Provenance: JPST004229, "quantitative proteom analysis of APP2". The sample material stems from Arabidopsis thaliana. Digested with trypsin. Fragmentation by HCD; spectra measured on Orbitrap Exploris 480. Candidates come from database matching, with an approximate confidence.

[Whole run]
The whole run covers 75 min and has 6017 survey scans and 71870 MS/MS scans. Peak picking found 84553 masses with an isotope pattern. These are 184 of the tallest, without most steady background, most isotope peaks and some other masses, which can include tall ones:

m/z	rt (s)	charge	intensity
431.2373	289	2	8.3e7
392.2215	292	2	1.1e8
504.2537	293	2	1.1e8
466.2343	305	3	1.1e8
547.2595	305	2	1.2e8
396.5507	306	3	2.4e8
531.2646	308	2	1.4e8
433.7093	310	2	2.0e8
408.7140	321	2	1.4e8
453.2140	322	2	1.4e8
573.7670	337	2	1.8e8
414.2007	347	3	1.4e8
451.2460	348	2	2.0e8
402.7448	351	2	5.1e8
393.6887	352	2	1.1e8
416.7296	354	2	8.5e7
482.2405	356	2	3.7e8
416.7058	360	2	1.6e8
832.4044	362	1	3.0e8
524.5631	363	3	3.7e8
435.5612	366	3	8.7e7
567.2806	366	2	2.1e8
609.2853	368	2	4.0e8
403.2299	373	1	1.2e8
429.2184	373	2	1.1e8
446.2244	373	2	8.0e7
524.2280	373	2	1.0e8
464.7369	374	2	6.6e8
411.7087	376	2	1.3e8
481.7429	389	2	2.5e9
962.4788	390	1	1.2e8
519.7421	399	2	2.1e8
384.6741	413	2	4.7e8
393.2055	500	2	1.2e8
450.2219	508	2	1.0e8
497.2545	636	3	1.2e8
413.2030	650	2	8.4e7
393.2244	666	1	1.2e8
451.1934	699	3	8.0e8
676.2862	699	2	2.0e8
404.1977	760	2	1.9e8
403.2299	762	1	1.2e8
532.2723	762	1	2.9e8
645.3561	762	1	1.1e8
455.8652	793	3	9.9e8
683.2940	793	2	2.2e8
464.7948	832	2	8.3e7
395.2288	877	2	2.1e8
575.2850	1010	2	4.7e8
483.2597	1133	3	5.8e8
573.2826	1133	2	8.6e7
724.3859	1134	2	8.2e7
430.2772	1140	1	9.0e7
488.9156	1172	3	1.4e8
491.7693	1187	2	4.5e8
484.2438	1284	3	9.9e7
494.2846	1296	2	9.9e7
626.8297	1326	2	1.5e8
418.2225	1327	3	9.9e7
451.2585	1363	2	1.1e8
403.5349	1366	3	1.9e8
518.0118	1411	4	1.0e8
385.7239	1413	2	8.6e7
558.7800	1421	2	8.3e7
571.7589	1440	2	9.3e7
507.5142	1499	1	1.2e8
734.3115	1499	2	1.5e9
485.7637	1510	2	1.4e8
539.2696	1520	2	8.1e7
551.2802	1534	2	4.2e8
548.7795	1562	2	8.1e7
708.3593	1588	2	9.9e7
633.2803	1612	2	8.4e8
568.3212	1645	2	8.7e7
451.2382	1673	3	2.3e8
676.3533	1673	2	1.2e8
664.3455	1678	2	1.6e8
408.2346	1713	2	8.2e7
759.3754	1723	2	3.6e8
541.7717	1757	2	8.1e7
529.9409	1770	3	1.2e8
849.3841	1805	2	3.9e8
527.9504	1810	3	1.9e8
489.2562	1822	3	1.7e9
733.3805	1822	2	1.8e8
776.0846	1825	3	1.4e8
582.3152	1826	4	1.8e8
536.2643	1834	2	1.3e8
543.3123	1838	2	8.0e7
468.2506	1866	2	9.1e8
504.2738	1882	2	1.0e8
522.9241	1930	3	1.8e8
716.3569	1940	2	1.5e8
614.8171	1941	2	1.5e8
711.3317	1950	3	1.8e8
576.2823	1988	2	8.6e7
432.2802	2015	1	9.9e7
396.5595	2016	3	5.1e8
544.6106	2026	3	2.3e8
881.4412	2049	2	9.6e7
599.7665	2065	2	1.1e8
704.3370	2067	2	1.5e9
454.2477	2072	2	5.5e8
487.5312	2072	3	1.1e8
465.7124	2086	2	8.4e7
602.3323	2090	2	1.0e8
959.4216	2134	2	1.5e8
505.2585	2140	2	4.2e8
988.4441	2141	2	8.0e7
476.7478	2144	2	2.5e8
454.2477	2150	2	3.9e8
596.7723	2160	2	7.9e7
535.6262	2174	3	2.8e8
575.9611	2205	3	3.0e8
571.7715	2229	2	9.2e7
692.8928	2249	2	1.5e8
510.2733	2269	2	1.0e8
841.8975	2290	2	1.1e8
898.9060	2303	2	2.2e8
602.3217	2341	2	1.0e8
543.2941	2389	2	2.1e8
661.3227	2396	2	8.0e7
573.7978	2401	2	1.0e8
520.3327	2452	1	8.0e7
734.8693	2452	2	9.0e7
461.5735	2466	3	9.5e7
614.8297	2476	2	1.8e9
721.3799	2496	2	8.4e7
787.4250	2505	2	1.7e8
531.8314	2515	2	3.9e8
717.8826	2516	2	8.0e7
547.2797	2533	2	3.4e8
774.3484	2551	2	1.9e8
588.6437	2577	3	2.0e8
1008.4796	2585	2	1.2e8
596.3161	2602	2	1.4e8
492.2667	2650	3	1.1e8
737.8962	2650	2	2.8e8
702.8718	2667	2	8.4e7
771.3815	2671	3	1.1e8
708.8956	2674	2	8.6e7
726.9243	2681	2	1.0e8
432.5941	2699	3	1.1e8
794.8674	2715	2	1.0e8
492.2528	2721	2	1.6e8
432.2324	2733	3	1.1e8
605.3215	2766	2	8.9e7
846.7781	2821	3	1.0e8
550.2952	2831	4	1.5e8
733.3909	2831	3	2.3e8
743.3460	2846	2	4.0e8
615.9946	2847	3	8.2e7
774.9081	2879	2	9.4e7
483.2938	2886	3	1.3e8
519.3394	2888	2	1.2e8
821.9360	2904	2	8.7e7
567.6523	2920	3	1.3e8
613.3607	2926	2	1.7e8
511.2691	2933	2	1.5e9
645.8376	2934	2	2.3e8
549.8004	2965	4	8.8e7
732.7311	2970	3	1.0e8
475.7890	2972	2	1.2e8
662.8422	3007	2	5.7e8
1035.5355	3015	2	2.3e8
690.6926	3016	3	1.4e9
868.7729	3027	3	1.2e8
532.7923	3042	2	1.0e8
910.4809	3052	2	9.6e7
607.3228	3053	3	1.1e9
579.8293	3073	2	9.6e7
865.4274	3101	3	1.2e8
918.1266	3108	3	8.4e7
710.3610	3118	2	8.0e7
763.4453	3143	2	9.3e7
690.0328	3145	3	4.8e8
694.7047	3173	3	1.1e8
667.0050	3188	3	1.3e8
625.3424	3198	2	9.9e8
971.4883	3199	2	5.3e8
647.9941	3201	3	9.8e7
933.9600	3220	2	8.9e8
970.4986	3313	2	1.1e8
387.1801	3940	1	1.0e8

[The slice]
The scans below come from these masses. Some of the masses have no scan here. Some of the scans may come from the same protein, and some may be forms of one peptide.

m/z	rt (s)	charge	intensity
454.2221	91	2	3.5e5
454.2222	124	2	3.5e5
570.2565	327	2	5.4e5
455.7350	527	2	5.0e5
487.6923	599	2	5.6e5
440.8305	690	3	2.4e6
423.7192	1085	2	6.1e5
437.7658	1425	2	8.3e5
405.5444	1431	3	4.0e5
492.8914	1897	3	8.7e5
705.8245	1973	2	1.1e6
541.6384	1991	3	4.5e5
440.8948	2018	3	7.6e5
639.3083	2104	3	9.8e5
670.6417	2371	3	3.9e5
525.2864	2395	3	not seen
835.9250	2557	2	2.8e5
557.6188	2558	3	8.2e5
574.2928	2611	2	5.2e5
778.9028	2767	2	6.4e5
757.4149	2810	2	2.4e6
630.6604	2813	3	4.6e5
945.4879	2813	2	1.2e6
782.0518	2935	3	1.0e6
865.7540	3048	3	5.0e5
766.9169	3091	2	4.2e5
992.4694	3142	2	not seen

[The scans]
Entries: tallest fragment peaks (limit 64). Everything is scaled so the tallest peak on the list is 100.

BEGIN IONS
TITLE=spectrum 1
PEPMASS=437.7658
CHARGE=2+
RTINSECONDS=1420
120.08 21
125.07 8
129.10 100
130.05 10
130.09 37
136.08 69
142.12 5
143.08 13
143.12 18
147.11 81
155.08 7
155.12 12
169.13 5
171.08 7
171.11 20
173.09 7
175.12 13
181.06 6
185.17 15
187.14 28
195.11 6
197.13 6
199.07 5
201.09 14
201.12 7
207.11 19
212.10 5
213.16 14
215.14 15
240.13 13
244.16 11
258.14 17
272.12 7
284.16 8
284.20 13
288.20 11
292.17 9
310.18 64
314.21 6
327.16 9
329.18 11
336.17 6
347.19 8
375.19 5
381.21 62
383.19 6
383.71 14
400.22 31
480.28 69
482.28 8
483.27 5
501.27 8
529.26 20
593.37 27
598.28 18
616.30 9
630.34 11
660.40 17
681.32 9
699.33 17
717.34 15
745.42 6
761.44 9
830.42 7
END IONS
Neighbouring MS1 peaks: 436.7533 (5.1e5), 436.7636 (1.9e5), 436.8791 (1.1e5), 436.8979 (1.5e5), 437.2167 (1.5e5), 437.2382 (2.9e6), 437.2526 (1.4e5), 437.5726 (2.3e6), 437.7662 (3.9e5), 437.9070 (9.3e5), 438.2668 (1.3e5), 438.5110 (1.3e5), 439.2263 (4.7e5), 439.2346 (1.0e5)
Explained peaks:
y1-H2O: 129.10
y1-NH3: 130.09
y1: 147.11
a2: 187.14
b2-H2O: 197.13
b2: 215.14
y2-H2O: 258.14
y3-H2O: 329.18
y3: 347.19
y6: 660.40
y7: 761.44
Interpretation: ITTLVAEK
P(correct): 0.98

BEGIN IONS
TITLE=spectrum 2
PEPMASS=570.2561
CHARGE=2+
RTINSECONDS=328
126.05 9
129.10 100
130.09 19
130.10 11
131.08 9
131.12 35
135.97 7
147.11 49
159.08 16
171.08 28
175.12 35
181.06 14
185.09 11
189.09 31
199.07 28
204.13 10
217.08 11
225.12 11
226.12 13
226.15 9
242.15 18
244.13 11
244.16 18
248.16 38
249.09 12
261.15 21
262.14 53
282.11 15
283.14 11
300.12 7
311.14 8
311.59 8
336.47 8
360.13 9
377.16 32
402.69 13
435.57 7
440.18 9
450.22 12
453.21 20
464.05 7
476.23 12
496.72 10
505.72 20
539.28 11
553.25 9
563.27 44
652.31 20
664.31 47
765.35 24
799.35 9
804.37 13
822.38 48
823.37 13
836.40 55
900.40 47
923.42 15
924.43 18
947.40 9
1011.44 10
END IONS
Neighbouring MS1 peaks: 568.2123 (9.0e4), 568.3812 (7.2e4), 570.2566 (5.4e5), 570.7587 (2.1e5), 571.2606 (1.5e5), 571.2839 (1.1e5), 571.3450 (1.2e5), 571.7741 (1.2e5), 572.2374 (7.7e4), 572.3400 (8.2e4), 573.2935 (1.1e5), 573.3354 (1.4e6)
Explained peaks:
y1-H2O: 129.10
y1-NH3: 130.09
y1: 147.11
a2: 189.09
b2-H2O: 199.07
b2: 217.08
y2-H2O: 244.13
y2: 262.14
b3-H2O: 300.12
y3: 377.16
y8-H2O++: 402.69
y9-H2O++: 453.21
y4: 476.23
y10-H2O++: 496.72
y5: 563.27
y6: 664.31
y7: 765.35
y8-H2O: 804.37
y8: 822.38
y9: 923.42
Interpretation: ESTGTTSVDDK
P(correct): 0.99

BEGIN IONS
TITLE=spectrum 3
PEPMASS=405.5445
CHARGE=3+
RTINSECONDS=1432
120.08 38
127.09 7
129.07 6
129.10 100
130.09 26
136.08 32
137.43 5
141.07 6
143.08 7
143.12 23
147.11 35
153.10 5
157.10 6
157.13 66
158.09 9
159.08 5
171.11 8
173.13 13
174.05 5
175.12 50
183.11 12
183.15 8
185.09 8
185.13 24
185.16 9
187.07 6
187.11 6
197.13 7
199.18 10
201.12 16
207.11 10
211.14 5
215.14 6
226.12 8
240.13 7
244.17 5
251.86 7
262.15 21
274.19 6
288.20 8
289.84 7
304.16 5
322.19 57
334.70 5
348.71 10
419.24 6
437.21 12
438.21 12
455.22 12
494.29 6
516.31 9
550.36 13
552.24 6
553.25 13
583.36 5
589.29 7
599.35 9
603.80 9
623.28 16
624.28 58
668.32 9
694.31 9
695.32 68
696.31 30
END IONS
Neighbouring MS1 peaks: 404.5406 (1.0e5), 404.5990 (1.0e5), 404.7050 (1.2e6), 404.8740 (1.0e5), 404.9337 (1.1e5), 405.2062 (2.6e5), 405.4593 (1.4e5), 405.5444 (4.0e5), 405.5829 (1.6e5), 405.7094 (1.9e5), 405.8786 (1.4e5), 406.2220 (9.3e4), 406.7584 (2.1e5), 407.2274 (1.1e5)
Explained peaks:
y1-NH3: 158.09
y1: 175.12
b2-NH3: 226.12
y2: 274.19
b3-H2O: 322.19
b4-H2O: 437.21
y7++: 438.21
b4: 455.22
y4: 516.31
y5-CH4SO: 599.35
Interpretation: KNPDPM(ox)ELVR
P(correct): 0.99

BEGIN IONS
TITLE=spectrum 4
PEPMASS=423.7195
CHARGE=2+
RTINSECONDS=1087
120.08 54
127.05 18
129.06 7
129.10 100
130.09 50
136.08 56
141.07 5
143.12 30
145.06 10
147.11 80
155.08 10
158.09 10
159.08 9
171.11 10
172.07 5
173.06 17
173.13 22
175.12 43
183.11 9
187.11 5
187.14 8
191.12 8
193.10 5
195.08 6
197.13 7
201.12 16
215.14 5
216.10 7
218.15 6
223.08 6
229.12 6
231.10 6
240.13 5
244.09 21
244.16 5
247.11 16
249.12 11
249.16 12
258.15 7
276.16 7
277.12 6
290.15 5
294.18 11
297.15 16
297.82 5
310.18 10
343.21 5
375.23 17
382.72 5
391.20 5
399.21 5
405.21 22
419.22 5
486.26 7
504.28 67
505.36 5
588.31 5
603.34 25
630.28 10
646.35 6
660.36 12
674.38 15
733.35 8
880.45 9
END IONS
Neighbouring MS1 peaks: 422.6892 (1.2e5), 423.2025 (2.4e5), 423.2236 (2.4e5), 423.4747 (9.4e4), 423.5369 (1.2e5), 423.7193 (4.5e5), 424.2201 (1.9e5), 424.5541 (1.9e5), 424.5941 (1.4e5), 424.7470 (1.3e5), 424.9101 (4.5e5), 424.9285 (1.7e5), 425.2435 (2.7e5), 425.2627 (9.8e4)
Explained peaks:
a2: 145.06
y1-NH3: 158.09
b2: 173.06
y1: 175.12
a3: 216.10
b3: 244.09
y3: 375.23
y4-H2O: 486.26
y4: 504.28
y5: 603.34
y6: 674.38
Interpretation: GDAVESLR
P(correct): 0.98

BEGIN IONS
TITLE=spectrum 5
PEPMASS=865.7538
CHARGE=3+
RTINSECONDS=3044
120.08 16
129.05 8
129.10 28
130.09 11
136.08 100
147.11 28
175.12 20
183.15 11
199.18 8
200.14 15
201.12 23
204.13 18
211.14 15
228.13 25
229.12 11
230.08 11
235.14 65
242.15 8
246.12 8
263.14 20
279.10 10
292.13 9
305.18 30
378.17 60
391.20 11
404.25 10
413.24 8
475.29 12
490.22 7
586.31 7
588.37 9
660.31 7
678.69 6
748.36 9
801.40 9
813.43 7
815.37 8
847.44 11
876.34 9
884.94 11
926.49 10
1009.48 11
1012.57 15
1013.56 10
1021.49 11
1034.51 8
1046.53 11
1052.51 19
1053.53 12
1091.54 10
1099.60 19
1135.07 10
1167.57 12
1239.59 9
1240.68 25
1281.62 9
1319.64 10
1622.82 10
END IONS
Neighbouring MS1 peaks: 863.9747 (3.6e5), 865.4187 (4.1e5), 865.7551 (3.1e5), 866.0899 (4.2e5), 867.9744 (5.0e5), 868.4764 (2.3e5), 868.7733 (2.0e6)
Explained peaks:
imm. F: 120.08
y1-H2O: 129.10
y1-NH3: 130.09
imm. Y: 136.08
y1: 147.11
IS internal: 201.12
y2: 204.13
DI internal: 229.12
DN internal: 230.08
a2: 235.14
b2: 263.14
YD internal: 279.10
y3: 305.18
b3: 378.17
y4: 404.25
y5: 475.29
y6: 588.37
y17++: 884.94
y10-NH3: 1012.57
y20++: 1052.51
y23-NH3++: 1239.59
y13: 1240.68
Interpretation: VYDISTFM(ox)DEHPGGDNVLLAVTGK isolated at M+1
P(correct): 0.80
Runners-up: VYDISTFMDEH(ox)PGGDNVLLAVTGK isolated at M+1 0.05
Same sequence; the site is what is uncertain.

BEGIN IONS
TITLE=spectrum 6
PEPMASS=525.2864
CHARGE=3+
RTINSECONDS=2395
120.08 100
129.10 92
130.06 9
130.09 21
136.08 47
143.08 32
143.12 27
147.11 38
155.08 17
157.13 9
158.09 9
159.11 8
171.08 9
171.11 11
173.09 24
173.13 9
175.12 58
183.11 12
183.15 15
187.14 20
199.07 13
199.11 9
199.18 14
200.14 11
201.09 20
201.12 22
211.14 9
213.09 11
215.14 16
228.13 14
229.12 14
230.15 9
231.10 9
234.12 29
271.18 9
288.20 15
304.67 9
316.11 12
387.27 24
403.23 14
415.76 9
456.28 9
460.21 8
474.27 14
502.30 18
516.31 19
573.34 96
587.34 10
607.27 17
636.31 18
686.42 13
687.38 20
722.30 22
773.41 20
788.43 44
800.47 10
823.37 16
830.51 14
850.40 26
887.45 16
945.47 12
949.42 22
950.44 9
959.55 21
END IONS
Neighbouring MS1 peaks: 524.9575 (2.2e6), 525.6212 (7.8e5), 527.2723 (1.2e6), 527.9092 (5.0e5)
Explained peaks:
y1-H2O: 129.10
y1-NH3: 130.09
b2: 143.08
y1: 147.11
y7++: 415.76
y4: 502.30
y10++: 587.34
y7: 830.51
y8: 959.55
Interpretation: AAEETIESLKNQLK
P(correct): 0.90
Another precursor seems to contribute: KIVDSTENLGEVLR (3+, m/z 524.96): y1 175.12, y2 288.20, y3 387.27, b4 456.28, y4 516.31, y5 573.34, y6 686.42, b7 773.41, b8 887.45

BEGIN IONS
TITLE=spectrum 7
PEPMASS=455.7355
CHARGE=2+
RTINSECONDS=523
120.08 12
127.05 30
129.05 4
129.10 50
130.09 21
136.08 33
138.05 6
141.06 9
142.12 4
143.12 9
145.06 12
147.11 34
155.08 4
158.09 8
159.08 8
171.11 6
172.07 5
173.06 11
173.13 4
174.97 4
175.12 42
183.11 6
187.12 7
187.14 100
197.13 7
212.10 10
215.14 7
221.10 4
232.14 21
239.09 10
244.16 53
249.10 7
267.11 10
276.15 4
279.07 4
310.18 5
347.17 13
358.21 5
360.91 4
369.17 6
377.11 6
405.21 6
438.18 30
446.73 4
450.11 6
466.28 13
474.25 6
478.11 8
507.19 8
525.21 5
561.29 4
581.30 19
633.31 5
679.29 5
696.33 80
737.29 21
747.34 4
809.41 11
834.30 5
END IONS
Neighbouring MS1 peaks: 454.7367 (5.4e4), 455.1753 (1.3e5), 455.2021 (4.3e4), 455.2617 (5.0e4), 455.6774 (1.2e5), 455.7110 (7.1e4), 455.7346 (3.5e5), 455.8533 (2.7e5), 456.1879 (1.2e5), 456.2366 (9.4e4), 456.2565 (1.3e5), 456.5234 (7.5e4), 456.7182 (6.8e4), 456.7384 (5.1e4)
Explained peaks:
imm. Y: 136.08
y1-NH3: 158.09
y1: 175.12
a2: 187.14
b2-H2O: 197.13
b2: 215.14
y6++: 405.21
prec-H2O++: 446.73
y3: 466.28
y4: 581.30
y5: 696.33
y6: 809.41
Interpretation: TLDDYKR
P(correct): 0.98

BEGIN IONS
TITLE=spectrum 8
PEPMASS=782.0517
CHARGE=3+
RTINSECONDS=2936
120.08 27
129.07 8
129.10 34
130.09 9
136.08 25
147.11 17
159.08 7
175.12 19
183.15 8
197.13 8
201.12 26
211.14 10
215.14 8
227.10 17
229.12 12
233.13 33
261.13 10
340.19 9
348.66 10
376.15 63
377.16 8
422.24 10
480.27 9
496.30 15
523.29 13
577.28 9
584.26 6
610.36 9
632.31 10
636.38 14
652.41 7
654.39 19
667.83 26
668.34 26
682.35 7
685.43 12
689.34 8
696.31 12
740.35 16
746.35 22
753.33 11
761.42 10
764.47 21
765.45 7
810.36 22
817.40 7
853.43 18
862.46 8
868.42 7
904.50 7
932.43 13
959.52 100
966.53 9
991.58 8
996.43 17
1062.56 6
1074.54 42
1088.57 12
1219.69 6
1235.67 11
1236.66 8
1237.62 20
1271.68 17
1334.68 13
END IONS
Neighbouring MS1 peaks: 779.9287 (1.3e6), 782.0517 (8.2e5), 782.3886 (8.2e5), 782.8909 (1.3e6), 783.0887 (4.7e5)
Explained peaks:
y1-H2O: 129.10
y1-NH3: 130.09
y1: 147.11
y6++: 348.66
y7++: 377.16
b5: 584.26
y6-CH4SO: 632.31
y6: 696.31
y8-CH4SO: 746.35
y7: 753.33
y8: 810.36
b8-H2O: 904.50
y10: 996.43
b11: 1235.67
Interpretation: EDPELKPILAEIDAGGPSAM(ox)M(ox)K
P(correct): 0.90

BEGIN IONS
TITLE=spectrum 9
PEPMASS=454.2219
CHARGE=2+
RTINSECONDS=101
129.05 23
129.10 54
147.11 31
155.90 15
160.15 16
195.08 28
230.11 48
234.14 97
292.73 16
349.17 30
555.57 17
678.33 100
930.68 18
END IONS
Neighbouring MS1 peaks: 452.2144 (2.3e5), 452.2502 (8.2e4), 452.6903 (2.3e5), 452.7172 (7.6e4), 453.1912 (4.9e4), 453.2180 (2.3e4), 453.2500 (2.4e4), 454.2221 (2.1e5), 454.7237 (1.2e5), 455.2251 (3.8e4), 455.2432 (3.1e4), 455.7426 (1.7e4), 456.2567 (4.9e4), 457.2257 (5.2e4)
Explained peaks:
y1-H2O: 129.10
y1: 147.11
b2: 230.11
y2: 234.14
y3: 349.17
y6: 678.33
Interpretation: TQSELDSK
P(correct): 0.95

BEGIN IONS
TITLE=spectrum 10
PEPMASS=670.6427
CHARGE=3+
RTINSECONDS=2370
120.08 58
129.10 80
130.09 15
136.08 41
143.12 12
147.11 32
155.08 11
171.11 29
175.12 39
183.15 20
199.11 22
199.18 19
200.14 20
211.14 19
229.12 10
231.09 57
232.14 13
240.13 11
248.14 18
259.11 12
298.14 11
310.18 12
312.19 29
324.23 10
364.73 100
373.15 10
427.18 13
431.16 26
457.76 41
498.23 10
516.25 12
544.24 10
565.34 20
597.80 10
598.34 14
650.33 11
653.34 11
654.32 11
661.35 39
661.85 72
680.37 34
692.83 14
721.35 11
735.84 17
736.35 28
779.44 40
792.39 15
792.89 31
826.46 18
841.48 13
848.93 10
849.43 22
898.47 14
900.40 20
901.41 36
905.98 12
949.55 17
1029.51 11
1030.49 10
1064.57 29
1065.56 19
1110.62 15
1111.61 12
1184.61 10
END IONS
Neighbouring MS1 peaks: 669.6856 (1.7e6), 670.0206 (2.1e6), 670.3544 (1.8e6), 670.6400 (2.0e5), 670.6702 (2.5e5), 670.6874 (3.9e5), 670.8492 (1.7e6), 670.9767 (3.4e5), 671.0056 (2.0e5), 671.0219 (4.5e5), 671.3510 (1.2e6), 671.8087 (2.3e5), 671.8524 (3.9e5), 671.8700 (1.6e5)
Explained peaks:
imm. F: 120.08
y1-H2O: 129.10
y1-NH3: 130.09
y1: 147.11
b5-NH3: 498.23
y6: 650.33
y7: 721.35
y8: 849.43
Interpretation: EQLGSDDPAFTQAADAM(ox)VK
P(correct): 0.60
Another precursor seems to contribute: QFDGLVDVYRK (2+, m/z 670.35): y4 565.34, y5 680.37, y6 779.44, y8 949.55, y9 1064.57

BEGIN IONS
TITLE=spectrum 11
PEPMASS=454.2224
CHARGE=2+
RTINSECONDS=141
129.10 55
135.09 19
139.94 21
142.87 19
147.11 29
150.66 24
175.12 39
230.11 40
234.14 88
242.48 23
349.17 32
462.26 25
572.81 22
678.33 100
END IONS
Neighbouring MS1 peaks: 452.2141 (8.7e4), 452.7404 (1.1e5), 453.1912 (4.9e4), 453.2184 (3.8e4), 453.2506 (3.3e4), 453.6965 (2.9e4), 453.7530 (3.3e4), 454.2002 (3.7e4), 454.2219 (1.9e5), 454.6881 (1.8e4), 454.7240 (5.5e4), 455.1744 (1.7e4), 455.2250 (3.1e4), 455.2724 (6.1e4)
Same precursor as scan 9. The peaks in common include scan 9's b2, y1, y2, y3 and y6.
Explained peaks:
y1-H2O: 129.10
y1: 147.11
b2: 230.11
y2: 234.14
y3: 349.17
y4: 462.26
y6: 678.33
Interpretation: TQSELDSK
P(correct): 0.99

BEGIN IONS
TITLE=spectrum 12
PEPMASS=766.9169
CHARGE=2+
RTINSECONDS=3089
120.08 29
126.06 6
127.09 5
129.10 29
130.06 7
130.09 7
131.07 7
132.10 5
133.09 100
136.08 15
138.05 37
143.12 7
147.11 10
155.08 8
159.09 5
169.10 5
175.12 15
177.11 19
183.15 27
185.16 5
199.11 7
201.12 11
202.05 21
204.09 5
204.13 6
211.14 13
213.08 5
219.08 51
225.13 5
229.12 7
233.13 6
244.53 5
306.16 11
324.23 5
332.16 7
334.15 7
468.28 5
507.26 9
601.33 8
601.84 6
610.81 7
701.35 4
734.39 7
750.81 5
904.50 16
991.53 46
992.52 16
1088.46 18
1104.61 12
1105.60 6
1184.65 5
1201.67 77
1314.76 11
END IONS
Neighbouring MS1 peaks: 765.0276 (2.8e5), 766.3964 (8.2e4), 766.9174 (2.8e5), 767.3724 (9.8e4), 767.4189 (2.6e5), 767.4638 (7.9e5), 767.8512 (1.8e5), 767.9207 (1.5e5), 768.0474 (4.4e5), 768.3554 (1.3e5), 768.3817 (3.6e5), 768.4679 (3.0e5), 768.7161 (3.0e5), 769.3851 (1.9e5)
Explained peaks:
imm. F: 120.08
b2-CH4SO: 155.08
y1: 175.12
b2: 219.08
b3: 332.16
PISGI internal: 468.28
y4: 507.26
y11++: 601.33
y6: 734.39
y8: 904.50
y9: 991.53
y10: 1104.61
y11-NH3: 1184.65
y11: 1201.67
y12: 1314.76
Interpretation: AM(ox)LPISGINIAFNR
P(correct): 0.99

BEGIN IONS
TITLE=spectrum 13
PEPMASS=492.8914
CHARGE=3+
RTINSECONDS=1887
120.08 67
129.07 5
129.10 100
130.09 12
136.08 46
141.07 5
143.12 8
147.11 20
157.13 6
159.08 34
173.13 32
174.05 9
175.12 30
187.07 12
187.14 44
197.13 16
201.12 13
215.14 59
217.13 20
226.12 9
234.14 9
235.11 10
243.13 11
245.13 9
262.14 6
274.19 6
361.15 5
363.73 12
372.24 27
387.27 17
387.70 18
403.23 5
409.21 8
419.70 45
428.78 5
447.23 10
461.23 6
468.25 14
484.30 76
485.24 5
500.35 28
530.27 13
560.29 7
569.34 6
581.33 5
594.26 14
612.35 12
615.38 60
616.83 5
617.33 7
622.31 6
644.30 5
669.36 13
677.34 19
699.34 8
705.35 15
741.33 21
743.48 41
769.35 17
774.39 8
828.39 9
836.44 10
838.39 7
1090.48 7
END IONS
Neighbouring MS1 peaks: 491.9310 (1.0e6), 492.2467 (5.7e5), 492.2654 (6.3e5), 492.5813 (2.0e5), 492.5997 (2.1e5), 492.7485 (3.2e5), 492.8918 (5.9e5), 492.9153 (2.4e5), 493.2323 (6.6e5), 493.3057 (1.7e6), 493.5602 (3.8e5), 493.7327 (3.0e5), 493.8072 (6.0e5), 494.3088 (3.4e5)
Explained peaks:
imm. F: 120.08
y1-H2O: 129.10
y1-NH3: 130.09
y1: 147.11
a2: 159.08
b2: 187.07
y2: 234.14
y4: 485.24
y6: 699.34
y7: 828.39
y9: 1090.48
Interpretation: DASIDFEDVNHSK
P(correct): 0.99
Another precursor seems to contribute: FPFM(ox)ANSR (2+, m/z 493.23): y1 175.12, b2 245.13, y4 447.23, y5 594.26, y6 741.33, y7 838.39

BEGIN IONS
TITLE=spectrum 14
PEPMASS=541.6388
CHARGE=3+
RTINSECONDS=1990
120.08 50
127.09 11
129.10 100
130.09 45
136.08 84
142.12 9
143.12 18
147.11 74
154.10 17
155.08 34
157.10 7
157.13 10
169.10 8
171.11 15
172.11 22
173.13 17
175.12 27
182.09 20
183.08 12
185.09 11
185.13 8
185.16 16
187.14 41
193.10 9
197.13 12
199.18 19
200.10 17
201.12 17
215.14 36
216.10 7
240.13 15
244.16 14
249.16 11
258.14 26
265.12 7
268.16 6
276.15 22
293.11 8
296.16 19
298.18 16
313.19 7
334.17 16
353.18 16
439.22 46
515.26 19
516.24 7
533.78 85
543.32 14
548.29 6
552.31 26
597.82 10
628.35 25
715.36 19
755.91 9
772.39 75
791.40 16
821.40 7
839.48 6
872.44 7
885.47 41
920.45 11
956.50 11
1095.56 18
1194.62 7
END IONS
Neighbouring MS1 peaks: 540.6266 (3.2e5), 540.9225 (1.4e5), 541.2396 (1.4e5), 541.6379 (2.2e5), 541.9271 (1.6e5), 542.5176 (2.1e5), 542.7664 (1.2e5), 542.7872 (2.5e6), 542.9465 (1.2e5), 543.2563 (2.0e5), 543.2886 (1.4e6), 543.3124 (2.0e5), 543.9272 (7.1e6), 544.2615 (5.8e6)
Compared with scan 1, this peptide measures about 748.38 Da heavier. Recurring here: scan 1's b2 and y1. Moved by the same mass: scan 1's y3 to 1095.56 (y9 here).
Explained peaks:
y1-H2O: 129.10
y1-NH3: 130.09
imm. Y: 136.08
y1: 147.11
a2: 187.14
b2-H2O: 197.13
b2: 215.14
y2-NH3: 258.14
b3-H2O: 298.18
y9++: 548.29
y10++: 597.82
b8-NH3: 839.48
y9: 1095.56
y10: 1194.62
Interpretation: ITTLVAEKESYIQK
P(correct): 0.90

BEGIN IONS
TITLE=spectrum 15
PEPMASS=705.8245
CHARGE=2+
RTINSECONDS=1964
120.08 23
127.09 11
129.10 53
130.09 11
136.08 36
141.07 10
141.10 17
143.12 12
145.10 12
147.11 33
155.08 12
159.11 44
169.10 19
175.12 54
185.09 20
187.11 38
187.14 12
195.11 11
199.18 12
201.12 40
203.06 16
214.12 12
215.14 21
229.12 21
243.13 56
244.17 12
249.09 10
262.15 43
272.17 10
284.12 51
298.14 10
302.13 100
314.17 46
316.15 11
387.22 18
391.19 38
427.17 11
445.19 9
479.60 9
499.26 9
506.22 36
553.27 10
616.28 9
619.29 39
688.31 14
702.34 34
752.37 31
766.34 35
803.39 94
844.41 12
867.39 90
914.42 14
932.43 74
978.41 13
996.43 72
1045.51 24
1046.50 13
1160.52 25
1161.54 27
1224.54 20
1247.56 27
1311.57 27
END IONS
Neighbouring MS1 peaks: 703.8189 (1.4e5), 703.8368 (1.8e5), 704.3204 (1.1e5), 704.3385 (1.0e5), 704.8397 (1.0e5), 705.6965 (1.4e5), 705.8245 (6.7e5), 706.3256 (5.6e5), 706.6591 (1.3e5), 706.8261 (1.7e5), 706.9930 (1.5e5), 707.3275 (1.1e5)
Explained peaks:
a2: 159.11
b2-H2O: 169.10
y1: 175.12
b2: 187.11
DL-CO internal: 201.12
SD internal: 203.06
LE-CO internal: 215.14
DL internal: 229.12
LE internal: 243.13
TM(ox) internal: 249.09
y2: 262.15
b3-H2O: 284.12
SDL-H2O internal: 298.14
b3: 302.13
SDL internal: 316.15
y3: 391.19
SDLE internal: 445.19
y4: 506.22
y5: 619.29
y6-CH4SO: 702.34
y6: 766.34
y7-CH4SO: 803.39
y7: 867.39
y8-CH4SO: 932.43
y8-H2O: 978.41
y8: 996.43
y9-CH4SO: 1045.51
y10: 1224.54
y11-CH4SO: 1247.56
y11: 1311.57
Interpretation: VSDLETM(ox)LDESR
P(correct): 0.99

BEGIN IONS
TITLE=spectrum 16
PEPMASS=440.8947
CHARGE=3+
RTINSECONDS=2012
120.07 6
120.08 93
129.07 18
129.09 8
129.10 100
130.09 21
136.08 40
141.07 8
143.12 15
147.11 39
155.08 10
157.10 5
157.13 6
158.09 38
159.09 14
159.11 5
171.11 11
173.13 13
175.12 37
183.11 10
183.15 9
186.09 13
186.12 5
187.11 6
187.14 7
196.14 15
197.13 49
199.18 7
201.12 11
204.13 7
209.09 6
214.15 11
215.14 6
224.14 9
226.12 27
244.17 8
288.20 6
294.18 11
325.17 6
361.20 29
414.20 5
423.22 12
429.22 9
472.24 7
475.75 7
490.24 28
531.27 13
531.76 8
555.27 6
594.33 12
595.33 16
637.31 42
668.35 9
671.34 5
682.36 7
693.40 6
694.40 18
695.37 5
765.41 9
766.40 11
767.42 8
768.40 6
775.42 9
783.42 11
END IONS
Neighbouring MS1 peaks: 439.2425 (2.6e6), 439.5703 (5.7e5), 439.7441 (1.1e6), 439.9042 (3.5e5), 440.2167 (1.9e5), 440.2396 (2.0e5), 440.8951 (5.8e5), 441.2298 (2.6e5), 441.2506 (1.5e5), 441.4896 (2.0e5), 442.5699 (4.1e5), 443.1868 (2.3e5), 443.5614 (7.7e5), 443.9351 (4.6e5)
Explained peaks:
imm. F: 120.08
y1-NH3: 158.09
imm. W: 159.09
y1: 175.12
a2: 214.15
b2-H2O: 224.14
y2: 361.20
y3-H2O: 472.24
y7++: 475.75
y3: 490.24
y8-H2O++: 531.27
y8-NH3++: 531.76
y4: 637.31
Interpretation: QIEANKFEWR
P(correct): 0.99

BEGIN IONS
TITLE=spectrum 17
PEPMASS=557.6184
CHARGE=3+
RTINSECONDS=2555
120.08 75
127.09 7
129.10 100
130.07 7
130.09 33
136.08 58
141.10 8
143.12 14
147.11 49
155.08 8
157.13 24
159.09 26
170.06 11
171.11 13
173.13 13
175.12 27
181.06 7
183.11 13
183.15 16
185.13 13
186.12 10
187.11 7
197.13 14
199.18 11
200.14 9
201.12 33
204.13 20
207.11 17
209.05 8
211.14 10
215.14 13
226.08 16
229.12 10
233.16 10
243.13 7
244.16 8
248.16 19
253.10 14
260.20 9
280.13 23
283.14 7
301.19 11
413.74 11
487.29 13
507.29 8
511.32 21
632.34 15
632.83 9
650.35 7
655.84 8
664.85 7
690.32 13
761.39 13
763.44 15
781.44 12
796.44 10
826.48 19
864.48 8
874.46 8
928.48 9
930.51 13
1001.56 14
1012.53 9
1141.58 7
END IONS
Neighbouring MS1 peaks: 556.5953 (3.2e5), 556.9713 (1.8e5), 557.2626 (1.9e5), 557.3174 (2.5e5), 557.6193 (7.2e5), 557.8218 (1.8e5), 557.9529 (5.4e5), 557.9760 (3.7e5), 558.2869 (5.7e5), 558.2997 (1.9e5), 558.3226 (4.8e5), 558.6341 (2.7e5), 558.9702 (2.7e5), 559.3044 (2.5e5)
Explained peaks:
y1-H2O: 129.10
y1-NH3: 130.09
y1: 147.11
y2-H2O: 186.12
y2-NH3: 187.11
y2: 204.13
b2-H2O: 226.08
y9++: 507.29
y6-H2O: 632.34
y6: 650.35
y12-H2O++: 655.84
y12++: 664.85
y7: 763.44
Interpretation: ENVEDAHILVM(ox)SLGK
P(correct): 0.90

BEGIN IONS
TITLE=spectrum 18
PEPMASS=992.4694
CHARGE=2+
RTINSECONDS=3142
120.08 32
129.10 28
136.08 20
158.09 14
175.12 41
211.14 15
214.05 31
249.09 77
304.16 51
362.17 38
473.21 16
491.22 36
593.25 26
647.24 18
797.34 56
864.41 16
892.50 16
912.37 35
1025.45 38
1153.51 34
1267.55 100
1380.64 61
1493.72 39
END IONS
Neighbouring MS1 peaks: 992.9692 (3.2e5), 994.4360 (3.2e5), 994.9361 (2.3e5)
Explained peaks:
imm. F: 120.08
y1-NH3: 158.09
y1: 175.12
b2: 249.09
y2: 304.16
b3: 362.17
b4-H2O: 473.21
b4: 491.22
y5: 593.25
y7: 797.34
y8: 912.37
y9: 1025.45
y10: 1153.51
y11: 1267.55
y12: 1380.64
y13: 1493.72
Interpretation: TM(ox)LELLNQLDGFSSDER
P(correct): 0.99

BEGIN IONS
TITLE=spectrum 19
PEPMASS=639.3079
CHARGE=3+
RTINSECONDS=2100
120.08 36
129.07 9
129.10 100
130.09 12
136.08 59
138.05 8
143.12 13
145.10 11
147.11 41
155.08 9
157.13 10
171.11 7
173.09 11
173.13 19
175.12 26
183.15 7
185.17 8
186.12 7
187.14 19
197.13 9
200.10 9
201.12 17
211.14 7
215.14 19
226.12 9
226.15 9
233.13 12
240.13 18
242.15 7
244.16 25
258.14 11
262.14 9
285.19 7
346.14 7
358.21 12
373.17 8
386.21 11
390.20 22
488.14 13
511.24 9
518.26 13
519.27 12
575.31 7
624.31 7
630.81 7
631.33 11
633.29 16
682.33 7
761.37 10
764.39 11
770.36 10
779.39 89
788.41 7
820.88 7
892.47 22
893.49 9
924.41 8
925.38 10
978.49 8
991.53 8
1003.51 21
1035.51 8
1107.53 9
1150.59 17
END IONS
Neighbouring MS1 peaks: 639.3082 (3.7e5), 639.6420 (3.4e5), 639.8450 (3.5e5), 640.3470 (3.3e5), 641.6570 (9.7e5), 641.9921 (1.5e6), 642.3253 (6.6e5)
Explained peaks:
y1-H2O: 129.10
y1-NH3: 130.09
imm. Y: 136.08
y1: 147.11
b3-H2O: 240.13
b3: 258.14
y2: 262.14
y3-H2O: 373.17
y6++: 390.20
PYKE internal: 518.26
y4: 519.27
PYKED internal: 633.29
y5: 682.33
y6-H2O: 761.37
y6: 779.39
y13-H2O++: 820.88
y7: 892.47
b8: 925.38
y8: 991.53
Interpretation: GSIQM(ox)NDYVIPYKEDK
P(correct): 0.99

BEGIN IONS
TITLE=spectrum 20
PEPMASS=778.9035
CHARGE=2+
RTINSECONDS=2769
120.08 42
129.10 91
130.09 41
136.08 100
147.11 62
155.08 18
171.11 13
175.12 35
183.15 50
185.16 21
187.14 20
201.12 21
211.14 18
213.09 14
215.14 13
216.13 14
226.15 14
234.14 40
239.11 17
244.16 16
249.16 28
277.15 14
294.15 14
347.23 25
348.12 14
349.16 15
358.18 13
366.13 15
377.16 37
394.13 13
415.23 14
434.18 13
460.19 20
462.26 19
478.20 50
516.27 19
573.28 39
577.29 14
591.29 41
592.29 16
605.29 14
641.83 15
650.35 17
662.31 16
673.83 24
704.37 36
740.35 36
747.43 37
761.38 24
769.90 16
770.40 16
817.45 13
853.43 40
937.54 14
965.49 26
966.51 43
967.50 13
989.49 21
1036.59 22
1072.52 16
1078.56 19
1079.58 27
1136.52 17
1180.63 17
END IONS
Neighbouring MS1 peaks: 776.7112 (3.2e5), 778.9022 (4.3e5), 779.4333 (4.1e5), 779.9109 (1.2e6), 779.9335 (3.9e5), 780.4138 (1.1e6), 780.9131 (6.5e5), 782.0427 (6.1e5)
Explained peaks:
imm. F: 120.08
y1-H2O: 129.10
y1-NH3: 130.09
y1: 147.11
y3: 347.23
y4: 462.26
y5-NH3: 592.29
b5: 605.29
b6: 704.37
prec-H2O++: 769.90
prec-NH3++: 770.40
y7: 853.43
Interpretation: LM(ox)EKSVPFFDSLK
P(correct): 0.90

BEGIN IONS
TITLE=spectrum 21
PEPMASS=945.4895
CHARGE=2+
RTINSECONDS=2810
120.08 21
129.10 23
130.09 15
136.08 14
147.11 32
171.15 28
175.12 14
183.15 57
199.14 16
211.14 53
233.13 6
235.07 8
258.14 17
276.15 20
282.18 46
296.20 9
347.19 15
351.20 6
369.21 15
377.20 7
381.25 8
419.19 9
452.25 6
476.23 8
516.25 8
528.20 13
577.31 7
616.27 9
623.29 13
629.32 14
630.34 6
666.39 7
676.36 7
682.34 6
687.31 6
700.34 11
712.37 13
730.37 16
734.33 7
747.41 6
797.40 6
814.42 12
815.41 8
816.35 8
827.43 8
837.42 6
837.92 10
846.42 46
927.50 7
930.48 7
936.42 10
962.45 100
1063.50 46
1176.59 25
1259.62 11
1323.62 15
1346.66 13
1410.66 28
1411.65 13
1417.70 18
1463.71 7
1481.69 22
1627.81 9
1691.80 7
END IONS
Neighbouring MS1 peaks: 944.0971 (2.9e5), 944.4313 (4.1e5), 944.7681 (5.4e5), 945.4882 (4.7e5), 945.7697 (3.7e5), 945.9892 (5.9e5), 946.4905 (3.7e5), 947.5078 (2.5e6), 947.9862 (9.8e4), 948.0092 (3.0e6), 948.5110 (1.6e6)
Explained peaks:
imm. F: 120.08
y1-H2O: 129.10
y1-NH3: 130.09
y1: 147.11
a2: 171.15
PL-CO internal: 183.15
b2: 199.14
PL internal: 211.14
SM(ox) internal: 235.07
y2-H2O: 258.14
y2: 276.15
PLA internal: 282.18
b3: 296.20
y3: 347.19
PLAS internal: 369.21
VPLA internal: 381.25
LASM(ox) internal: 419.19
y4: 476.23
PLASM(ox) internal: 516.25
PNQFE internal: 616.27
y5: 623.29
PNQFEA internal: 687.31
y6-NH3: 734.33
y15-CH4SO++: 814.42
y15-H2O++: 837.42
y15-NH3++: 837.92
y15++: 846.42
y8: 962.45
y9: 1063.50
y10: 1176.59
y11-CH4SO: 1259.62
y11: 1323.62
y12-CH4SO: 1346.66
y12: 1410.66
y13-CH4SO: 1417.70
y13: 1481.69
y15: 1691.80
Interpretation: VVPLASM(ox)LTPNQFEAEK
P(correct): 0.99

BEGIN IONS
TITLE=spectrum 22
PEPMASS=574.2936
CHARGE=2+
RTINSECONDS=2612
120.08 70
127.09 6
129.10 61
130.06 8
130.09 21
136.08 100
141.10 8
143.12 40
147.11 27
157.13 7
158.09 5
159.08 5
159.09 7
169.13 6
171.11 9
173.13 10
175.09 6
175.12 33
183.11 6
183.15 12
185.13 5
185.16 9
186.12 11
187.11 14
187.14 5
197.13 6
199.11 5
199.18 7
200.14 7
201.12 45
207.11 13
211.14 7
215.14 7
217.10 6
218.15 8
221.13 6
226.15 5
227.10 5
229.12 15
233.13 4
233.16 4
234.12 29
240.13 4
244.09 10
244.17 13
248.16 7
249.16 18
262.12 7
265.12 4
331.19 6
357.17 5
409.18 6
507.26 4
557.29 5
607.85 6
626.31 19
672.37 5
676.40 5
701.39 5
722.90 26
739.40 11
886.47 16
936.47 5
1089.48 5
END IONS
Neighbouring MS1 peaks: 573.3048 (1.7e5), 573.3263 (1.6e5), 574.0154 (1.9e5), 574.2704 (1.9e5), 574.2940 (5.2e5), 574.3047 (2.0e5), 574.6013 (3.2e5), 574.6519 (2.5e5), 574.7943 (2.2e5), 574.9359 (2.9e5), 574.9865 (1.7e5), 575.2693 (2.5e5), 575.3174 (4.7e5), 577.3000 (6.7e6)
Explained peaks:
imm. F: 120.08
y1-H2O: 129.10
y1-NH3: 130.09
imm. Y: 136.08
y1: 147.11
a2: 234.12
y2: 248.16
b2: 262.12
b3: 409.18
y6: 626.31
y7: 739.40
y8: 886.47
Interpretation: NFFLAGSYTK
P(correct): 0.99

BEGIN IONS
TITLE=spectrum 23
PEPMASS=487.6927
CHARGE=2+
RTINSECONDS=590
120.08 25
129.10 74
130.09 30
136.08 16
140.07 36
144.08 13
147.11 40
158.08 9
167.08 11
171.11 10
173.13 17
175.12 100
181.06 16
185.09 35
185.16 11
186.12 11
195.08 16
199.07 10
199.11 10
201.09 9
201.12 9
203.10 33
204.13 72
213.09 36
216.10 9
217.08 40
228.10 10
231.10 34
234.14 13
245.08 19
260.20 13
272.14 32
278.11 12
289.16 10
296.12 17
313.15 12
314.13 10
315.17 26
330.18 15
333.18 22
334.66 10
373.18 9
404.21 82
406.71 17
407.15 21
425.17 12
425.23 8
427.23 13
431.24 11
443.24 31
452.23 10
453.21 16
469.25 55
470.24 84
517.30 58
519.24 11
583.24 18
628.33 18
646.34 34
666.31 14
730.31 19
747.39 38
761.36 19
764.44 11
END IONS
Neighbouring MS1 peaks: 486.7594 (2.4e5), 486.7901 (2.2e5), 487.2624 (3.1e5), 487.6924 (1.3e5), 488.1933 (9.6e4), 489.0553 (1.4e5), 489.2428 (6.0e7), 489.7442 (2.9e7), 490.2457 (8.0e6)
Explained peaks:
imm. F: 120.08
y1-H2O: 129.10
y1-NH3: 130.09
y1: 147.11
a2: 217.08
y2: 234.14
b2: 245.08
y5-CH4SO: 519.24
y5: 583.24
y6-CH4SO: 666.31
y6: 730.31
Interpretation: DEFSM(ox)DSK
P(correct): 0.90

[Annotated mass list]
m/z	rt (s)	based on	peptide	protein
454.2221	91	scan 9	TQSELDSK	MFP1
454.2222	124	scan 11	TQSELDSK	MFP1
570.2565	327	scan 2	ESTGTTSVDDK	RAD52-1
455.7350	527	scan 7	TLDDYKR	PK
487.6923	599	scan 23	DEFSM(ox)DSK	RABA4B (or a close relative)
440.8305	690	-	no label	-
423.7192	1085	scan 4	GDAVESLR	RGP5
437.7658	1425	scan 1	ITTLVAEK	MFP1
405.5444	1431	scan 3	KNPDPM(ox)ELVR	At5g10920
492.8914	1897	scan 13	DASIDFEDVNHSK	CYTB5-C
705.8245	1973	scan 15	VSDLETM(ox)LDESR	MFP1
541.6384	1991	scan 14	ITTLVAEKESYIQK	MFP1
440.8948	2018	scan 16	QIEANKFEWR	At5g10920
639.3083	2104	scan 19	GSIQM(ox)NDYVIPYKEDK	Uncharacterized protein (A0A5S9WTI5)
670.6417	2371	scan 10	EQLGSDDPAFTQAADAM(ox)VK (uncertain)	RGP5, if the peptide is right
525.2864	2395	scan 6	AAEETIESLKNQLK	MFP1
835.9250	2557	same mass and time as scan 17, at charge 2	ENVEDAHILVM(ox)SLGK	MFP1
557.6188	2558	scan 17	ENVEDAHILVM(ox)SLGK	MFP1
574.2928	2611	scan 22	NFFLAGSYTK	ZDS1
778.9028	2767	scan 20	LM(ox)EKSVPFFDSLK	RGP5
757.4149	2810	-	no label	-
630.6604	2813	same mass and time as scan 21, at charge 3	VVPLASM(ox)LTPNQFEAEK	PK
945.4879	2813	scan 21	VVPLASM(ox)LTPNQFEAEK	PK
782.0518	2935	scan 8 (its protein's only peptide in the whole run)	EDPELKPILAEIDAGGPSAM(ox)M(ox)K	AKR2B (rests on one peptide)
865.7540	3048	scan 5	VYDISTFM(ox)DEHPGGDNVLLAVTGK isolated at M+1 (site uncertain)	CYTB5-C
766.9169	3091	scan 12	AM(ox)LPISGINIAFNR	RGP5
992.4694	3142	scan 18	TM(ox)LELLNQLDGFSSDER	RPT5A

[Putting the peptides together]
- Scans 1, 6, 9, 11, 14, 15 and 17: 6 peptides of MAR-binding filament-like protein 1 (MFP1, Q9LW85). These scans cover residues 153-166, 330-337, 348-361, 457-468 and 648-662 of its 726 residues.
- Scans 3 and 16: 2 peptides of Argininosuccinate lyase, chloroplastic (At5g10920, Q9LEU8). These scans cover residues 125-134 and 340-349 of its 517 residues.
- Scans 4, 12 and 20: 3 peptides of Probable UDP-arabinopyranose mutase 5 (RGP5, Q9FFD2). These scans cover residues 200-213, 270-277 and 285-297 of its 348 residues. Scan 10 may belong here too.
- Scans 5 and 13: 2 peptides of Cytochrome B5 isoform C (CYTB5-C, Q9ZNV4). These scans cover residues 27-63 of its 132 residues.
- Scans 7 and 21: 2 peptides of Pyridoxal kinase (PK, Q8W1X2). These scans cover residues 147-163 and 269-275 of its 309 residues.